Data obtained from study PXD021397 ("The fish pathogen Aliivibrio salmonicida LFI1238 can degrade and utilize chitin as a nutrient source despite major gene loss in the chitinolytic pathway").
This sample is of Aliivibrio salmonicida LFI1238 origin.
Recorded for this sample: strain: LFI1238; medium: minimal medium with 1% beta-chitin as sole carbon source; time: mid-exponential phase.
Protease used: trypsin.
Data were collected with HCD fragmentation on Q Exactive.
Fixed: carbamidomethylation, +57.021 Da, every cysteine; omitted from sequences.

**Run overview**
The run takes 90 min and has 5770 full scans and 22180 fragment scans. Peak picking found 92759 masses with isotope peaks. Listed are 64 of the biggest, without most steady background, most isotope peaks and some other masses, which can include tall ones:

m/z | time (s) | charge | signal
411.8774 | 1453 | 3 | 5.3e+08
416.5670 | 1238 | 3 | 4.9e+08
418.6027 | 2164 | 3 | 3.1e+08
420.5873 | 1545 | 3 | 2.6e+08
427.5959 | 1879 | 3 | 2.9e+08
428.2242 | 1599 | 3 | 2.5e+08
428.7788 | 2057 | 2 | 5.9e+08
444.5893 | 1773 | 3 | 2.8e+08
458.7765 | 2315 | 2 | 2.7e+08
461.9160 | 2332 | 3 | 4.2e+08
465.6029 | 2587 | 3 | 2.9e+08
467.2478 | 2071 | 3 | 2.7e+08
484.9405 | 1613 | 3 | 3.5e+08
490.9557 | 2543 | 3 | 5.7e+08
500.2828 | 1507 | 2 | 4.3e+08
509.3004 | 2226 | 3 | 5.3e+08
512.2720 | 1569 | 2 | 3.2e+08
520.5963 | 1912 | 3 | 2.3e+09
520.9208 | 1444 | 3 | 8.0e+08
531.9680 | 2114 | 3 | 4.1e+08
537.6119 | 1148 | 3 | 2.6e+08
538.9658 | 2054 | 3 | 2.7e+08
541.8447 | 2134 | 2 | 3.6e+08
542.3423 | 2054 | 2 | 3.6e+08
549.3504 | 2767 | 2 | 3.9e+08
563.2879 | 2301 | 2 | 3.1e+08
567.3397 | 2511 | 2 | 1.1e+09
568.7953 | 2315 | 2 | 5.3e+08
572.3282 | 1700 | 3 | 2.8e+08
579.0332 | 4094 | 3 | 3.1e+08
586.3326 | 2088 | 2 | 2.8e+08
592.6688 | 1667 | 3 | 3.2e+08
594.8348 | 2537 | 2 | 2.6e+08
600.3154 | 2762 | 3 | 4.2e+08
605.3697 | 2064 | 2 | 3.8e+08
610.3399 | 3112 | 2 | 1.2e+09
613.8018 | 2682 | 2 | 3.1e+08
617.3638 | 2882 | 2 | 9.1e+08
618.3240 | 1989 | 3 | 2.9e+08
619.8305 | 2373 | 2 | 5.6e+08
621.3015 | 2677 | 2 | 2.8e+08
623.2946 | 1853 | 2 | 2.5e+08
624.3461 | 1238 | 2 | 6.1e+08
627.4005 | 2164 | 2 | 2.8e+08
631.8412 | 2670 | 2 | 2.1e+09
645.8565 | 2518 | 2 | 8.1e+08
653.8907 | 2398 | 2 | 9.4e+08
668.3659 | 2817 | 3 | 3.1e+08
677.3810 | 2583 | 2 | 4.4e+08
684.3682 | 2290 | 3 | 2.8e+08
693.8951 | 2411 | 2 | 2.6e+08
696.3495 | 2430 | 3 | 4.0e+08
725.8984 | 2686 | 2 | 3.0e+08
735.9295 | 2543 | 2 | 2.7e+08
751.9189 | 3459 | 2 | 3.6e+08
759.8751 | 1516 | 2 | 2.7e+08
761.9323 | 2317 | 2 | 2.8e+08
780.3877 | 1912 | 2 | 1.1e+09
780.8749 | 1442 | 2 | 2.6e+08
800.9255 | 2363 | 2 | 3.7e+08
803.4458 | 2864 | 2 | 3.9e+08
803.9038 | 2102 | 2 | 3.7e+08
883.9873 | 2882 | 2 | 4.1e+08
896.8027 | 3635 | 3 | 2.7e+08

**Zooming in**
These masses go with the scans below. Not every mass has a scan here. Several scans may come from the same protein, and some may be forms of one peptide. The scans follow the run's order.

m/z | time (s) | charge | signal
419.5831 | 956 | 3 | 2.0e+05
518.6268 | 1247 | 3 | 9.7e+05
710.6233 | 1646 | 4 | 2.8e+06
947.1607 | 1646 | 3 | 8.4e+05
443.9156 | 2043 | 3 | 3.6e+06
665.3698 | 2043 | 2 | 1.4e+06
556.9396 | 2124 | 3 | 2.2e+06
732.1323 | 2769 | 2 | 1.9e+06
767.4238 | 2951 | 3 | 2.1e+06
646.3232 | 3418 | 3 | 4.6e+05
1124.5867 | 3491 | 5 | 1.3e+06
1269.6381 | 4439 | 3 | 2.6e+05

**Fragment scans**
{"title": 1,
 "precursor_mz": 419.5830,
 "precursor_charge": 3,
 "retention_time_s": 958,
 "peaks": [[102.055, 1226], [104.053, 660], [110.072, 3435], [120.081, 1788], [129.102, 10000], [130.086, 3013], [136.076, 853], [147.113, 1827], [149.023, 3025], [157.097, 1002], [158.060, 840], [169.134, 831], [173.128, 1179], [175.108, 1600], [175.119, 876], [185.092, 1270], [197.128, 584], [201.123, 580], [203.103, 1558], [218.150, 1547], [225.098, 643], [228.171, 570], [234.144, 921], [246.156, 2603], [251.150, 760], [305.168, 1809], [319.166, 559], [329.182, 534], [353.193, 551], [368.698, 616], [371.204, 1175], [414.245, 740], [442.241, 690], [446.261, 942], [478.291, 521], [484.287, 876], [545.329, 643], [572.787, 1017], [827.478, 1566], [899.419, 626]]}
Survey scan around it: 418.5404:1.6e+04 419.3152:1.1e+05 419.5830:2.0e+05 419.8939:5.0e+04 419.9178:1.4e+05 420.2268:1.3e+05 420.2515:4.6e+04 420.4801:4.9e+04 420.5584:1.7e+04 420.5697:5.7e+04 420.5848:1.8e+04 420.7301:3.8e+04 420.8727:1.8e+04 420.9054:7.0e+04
Annotated peaks:
147.113  y1 +K
234.144  y2 +S
371.204  y3 +H
484.287  y4 +L
827.478  y7 +PFV
414.245  y7++
478.291  y8++ +K
203.103  b2 +TT
129.102  y1-H2O
130.086  y1-NH3
353.193  y3-H2O
185.092  b2-H2O
329.182  b6-NH3++
175.108  a2
110.072  imm H
120.081  imm F
Putative peptide: TTVKPFVLHSK
Confidence: near certain, 99%
Other contenders: n/a

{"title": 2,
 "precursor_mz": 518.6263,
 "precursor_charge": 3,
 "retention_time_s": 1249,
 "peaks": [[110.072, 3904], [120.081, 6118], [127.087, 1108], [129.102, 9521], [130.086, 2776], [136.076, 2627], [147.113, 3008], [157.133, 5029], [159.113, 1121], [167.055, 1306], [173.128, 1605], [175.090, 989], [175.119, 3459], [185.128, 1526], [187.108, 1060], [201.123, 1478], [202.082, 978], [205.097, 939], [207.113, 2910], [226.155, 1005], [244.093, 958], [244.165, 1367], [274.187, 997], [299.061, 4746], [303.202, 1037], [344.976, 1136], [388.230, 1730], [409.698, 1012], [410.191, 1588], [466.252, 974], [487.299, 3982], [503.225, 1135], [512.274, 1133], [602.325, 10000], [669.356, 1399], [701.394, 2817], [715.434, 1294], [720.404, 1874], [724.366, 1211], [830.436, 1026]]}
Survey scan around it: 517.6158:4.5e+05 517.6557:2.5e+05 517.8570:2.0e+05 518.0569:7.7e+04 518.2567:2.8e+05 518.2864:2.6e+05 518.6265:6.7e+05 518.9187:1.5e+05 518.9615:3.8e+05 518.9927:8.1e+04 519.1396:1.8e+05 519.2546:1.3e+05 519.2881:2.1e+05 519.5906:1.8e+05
Annotated peaks:
175.119  y1 +R
274.187  y2 +V
388.230  y3 +N
487.299  y4 +V
602.325  y5 +D
701.394  y6 +V
830.436  y7 +E
185.128  b2 +AI
157.133  a2
Putative peptide: AIKPTVNEVDVNVR
Confidence: near certain, 99%
Other contenders: n/a

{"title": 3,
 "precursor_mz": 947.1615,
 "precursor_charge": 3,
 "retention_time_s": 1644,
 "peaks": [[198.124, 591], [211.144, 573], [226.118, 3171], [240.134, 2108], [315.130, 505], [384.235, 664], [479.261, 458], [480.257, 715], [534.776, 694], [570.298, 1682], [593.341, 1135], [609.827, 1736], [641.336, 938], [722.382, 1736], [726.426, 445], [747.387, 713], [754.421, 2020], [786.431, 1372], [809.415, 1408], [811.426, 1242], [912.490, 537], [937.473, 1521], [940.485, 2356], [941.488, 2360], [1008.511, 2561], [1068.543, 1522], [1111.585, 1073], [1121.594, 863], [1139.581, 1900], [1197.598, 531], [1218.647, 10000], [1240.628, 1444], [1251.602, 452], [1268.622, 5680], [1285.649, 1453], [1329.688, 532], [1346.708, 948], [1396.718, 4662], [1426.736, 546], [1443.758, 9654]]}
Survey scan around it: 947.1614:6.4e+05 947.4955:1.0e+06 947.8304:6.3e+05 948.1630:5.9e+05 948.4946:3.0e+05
Annotated peaks:
480.257  y4
593.341  y5 +I
722.382  y6 +E
809.415  y7 +S
937.473  y8 +Q
1008.511  y9 +A
1121.594  y10 +L
1218.647  y11 +P
609.827  y11++
1346.708  y12 +Q
1443.758  y13 +P
786.431  y14++ +K
384.235  b3 +LNR
570.298  b5 +GE
641.336  b6 +A
754.421  b7 +L
940.485  b9 +GE
1068.543  b10 +Q
534.776  b10++
1139.581  b11 +A
1268.622  b12 +E
1396.718  b13 +K
747.387  b14++ +P
1329.688  y12-NH3
1426.736  y13-NH3
1251.602  b12-NH3
726.426  a7
912.490  a9
1111.585  a11
1240.628  a12
941.488  parent-NH3+++
198.124  int(PQ-CO)
211.144  int(PL)
226.118  int(PQ)
315.130  int(GEQ)
Putative peptide: LNRGEALGEQAEKPQPLAQSEIFSAR
Confidence: near certain, 99%
Other contenders: n/a

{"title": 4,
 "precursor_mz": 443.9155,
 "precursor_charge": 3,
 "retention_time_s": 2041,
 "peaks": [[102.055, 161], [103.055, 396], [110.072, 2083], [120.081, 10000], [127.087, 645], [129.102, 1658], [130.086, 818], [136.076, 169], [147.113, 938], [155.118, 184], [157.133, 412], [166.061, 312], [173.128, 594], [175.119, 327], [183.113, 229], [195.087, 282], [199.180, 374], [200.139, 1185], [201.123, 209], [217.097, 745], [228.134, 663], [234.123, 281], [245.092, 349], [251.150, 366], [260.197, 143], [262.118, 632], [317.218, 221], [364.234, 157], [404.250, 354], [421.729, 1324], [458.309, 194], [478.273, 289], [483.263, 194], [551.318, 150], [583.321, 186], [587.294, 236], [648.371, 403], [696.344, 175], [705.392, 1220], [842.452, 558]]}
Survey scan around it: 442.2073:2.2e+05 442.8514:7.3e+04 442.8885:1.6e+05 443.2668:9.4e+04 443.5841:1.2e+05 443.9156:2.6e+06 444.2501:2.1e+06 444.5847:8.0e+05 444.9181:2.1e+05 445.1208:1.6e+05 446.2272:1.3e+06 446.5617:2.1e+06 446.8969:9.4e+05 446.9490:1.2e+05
Annotated peaks:
147.113  y1 +K
260.197  y2 +L
317.218  y3 +G
404.250  y4 +S
551.318  y5 +F
648.371  y6 +P
705.392  y7 +G
842.452  y8 +H
421.729  y8++
478.273  y9++ +I
262.118  b2 +FN
129.102  y1-H2O
130.086  y1-NH3
245.092  b2-NH3
234.123  a2
195.087  int(HG)
200.139  int(NI-CO)
228.134  int(NI)
251.150  int(IH)
364.234  int(IIH)
110.072  imm H
120.081  imm F
Putative peptide: FNIIHGPFSGLK
Confidence: near certain, 99%
Other contenders: n/a

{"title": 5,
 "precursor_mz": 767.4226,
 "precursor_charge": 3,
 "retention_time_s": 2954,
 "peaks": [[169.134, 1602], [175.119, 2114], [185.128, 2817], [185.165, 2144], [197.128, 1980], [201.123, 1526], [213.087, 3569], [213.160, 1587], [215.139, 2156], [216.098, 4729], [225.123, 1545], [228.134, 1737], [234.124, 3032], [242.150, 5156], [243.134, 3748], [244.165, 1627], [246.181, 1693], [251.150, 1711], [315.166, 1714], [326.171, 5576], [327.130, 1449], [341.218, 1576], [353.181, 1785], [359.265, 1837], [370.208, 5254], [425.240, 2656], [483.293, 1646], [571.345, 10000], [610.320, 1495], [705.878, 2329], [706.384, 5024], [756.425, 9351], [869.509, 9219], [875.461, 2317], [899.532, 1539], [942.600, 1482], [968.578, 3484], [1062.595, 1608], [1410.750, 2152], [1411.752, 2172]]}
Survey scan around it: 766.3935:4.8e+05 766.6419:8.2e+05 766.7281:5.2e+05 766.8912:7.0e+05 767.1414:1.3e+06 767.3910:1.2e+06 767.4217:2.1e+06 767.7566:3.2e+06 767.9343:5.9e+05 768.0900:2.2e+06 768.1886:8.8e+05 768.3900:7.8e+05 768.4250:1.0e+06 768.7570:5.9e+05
Annotated peaks:
246.181  y2 +VK
359.265  y3 +L
571.345  y5 +PD
756.425  y7 +GQ
869.509  y8 +I
968.578  y9 +V
242.150  b2 +IQ
370.208  b3 +Q
483.293  b4 +L
875.461  b7 +QTY
225.123  b2-NH3
353.181  b3-NH3
185.165  int(VI-CO)
213.087  int(PD)
213.160  int(VI)
215.139  int(LE-CO)
216.098  int(SQ)
228.134  int(QV)
243.134  int(LE)
315.166  int(SQV)
326.171  int(PDL)
341.218  int(QVI)
425.240  int(PDLV)
Putative peptide: IQQLQTYLESQVIGQPDLVK
Confidence: near certain, 99%
Other contenders: n/a
Another precursor seems to contribute: IHGLADVMQGEM[Oxidation]IELPGGHYALALNLER [z=4] - y1 175.119, b2 251.150, b7 706.384, y8 899.532, y9 1062.595, y13 1410.750

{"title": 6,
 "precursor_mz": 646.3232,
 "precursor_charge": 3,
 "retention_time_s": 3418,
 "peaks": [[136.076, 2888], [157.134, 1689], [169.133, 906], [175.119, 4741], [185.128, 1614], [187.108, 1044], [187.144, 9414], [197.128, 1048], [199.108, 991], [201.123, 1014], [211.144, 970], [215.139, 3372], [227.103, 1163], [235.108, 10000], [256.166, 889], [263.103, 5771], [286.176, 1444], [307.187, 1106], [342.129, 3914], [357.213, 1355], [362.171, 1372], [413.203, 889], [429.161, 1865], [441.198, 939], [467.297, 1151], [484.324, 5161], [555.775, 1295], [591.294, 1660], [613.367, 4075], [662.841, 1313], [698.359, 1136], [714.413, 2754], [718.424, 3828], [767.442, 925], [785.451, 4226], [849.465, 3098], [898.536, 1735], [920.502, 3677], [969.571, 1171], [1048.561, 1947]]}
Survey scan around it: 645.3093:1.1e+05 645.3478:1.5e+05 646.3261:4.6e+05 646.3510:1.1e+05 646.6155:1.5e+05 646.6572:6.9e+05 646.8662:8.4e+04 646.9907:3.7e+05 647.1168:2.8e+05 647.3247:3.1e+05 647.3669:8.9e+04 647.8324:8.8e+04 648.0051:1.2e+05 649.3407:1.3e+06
Annotated peaks:
175.119  y1 +R
484.324  y4 +PVL
718.424  y6 +AY
849.465  y7 +M
920.502  y8 +A
1048.561  y9 +Q
263.103  b2 +DF
362.171  b3 +V
467.297  y4-NH3
235.108  a2
169.133  int(PV-CO)
187.108  int(VS)
197.128  int(PV)
199.108  int(PE-CO)
227.103  int(PE)
342.129  int(PED)
413.203  int(VSPE)
429.161  int(SPED)
441.198  int(PEDV)
136.076  imm Y
Putative peptide: DFVSPEDVQAMAYPVLR
Confidence: near certain, 99%
Other contenders: n/a

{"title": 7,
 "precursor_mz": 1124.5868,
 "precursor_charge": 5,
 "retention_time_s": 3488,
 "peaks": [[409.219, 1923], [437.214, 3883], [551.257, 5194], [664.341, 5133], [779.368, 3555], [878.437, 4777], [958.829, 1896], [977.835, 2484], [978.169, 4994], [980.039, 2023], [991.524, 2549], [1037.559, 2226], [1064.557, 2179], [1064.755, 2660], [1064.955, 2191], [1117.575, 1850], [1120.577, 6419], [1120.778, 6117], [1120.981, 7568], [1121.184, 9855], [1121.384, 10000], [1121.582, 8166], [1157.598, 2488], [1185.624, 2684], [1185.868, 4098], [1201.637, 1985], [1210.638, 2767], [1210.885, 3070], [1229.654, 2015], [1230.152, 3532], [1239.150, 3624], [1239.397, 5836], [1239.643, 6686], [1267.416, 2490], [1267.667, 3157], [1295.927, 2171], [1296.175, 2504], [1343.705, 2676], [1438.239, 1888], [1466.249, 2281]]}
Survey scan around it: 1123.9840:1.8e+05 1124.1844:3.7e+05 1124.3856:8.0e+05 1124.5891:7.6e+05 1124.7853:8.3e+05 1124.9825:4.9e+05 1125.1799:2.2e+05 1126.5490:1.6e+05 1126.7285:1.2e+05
Annotated peaks: nothing assigned
Putative peptide: unidentified

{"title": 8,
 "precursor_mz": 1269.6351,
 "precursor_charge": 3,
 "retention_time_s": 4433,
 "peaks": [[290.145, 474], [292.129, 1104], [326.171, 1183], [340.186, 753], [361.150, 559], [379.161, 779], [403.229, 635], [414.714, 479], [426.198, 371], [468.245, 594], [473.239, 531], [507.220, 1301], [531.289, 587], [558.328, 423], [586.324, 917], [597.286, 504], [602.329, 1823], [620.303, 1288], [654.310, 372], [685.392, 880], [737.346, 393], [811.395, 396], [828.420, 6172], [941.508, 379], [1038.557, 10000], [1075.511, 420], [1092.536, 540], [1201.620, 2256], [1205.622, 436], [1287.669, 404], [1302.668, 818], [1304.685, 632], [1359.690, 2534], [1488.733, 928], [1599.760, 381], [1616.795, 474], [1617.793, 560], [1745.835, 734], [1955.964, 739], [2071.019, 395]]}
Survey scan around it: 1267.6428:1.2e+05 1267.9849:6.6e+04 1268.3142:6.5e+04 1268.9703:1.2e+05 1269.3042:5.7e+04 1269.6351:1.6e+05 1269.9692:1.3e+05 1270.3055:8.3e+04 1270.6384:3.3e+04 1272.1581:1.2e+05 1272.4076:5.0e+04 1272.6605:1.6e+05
Annotated peaks:
290.145  y2 +DR
403.229  y3 +L
531.289  y4 +Q
602.329  y5 +A
828.420  y7 +PE
414.714  y7++
941.508  y8 +L
1038.557  y9 +P
1201.620  y10 +Y
1302.668  y11 +T
1359.690  y12 +G
1488.733  y13 +E
1616.795  y14 +Q
1745.835  y15 +E
1955.964  y17 +PI
379.161  b3 +NTY
507.220  b4 +Q
620.303  b5 +L
1092.536  b9
1205.622  b10 +L
1304.685  b11 +V
811.395  y7-NH3
1599.760  y14-NH3
361.150  b3-H2O
1075.511  b9-NH3
1287.669  b11-NH3
292.129  int(YQ)
326.171  int(LPD)
340.186  int(PIE)
426.198  int(PEAQ)
468.245  int(PIEQ)
473.239  int(PDLF)
586.324  int(PDLFL)
597.286  int(PIEQE)
654.310  int(PIEQEG)
685.392  int(PDLFLV)
1617.793  y14 isotope
Putative peptide: NTYQLPDLFLVMATQNPIEQEGTYPLPEAQLDR selected as M+2
Confidence: very likely, 95%
Other contenders: n/a

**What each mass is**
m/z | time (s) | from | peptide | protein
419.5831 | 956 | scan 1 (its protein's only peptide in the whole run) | TTVKPFVLHSK | Chromosome segregation protein (B6EJB5) (rests on one peptide)
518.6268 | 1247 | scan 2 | AIKPTVNEVDVNVR | rsmH
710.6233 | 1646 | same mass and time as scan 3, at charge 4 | LNRGEALGEQAEKPQPLAQSEIFSAR | MoxR-like ATPase (B6ERE8)
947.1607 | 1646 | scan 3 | LNRGEALGEQAEKPQPLAQSEIFSAR | MoxR-like ATPase (B6ERE8)
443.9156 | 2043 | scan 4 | FNIIHGPFSGLK | rsmH
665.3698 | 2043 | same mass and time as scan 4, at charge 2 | FNIIHGPFSGLK | rsmH
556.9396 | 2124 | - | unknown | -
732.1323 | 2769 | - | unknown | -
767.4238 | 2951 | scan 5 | IQQLQTYLESQVIGQPDLVK | MoxR-like ATPase (B6ERE8)
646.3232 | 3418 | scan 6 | DFVSPEDVQAMAYPVLR | MoxR-like ATPase (B6ERE8)
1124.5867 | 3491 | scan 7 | unknown | -
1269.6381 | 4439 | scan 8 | NTYQLPDLFLVMATQNPIEQEGTYPLPEAQLDR selected as M+2 | MoxR-like ATPase (B6ERE8)

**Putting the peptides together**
- Scans 2 and 4: 2 peptides of Ribosomal RNA small subunit methyltransferase H (rsmH, B6ELI3). These scans cover residues 72-83 and 291-304 of its 316 residues.
- Scans 3, 5, 6 and 8: 4 peptides of MoxR-like ATPase (VSAL_II0527, B6ERE8). These scans cover residues 6-25, 131-163, 184-209 and 272-288 of its 318 residues.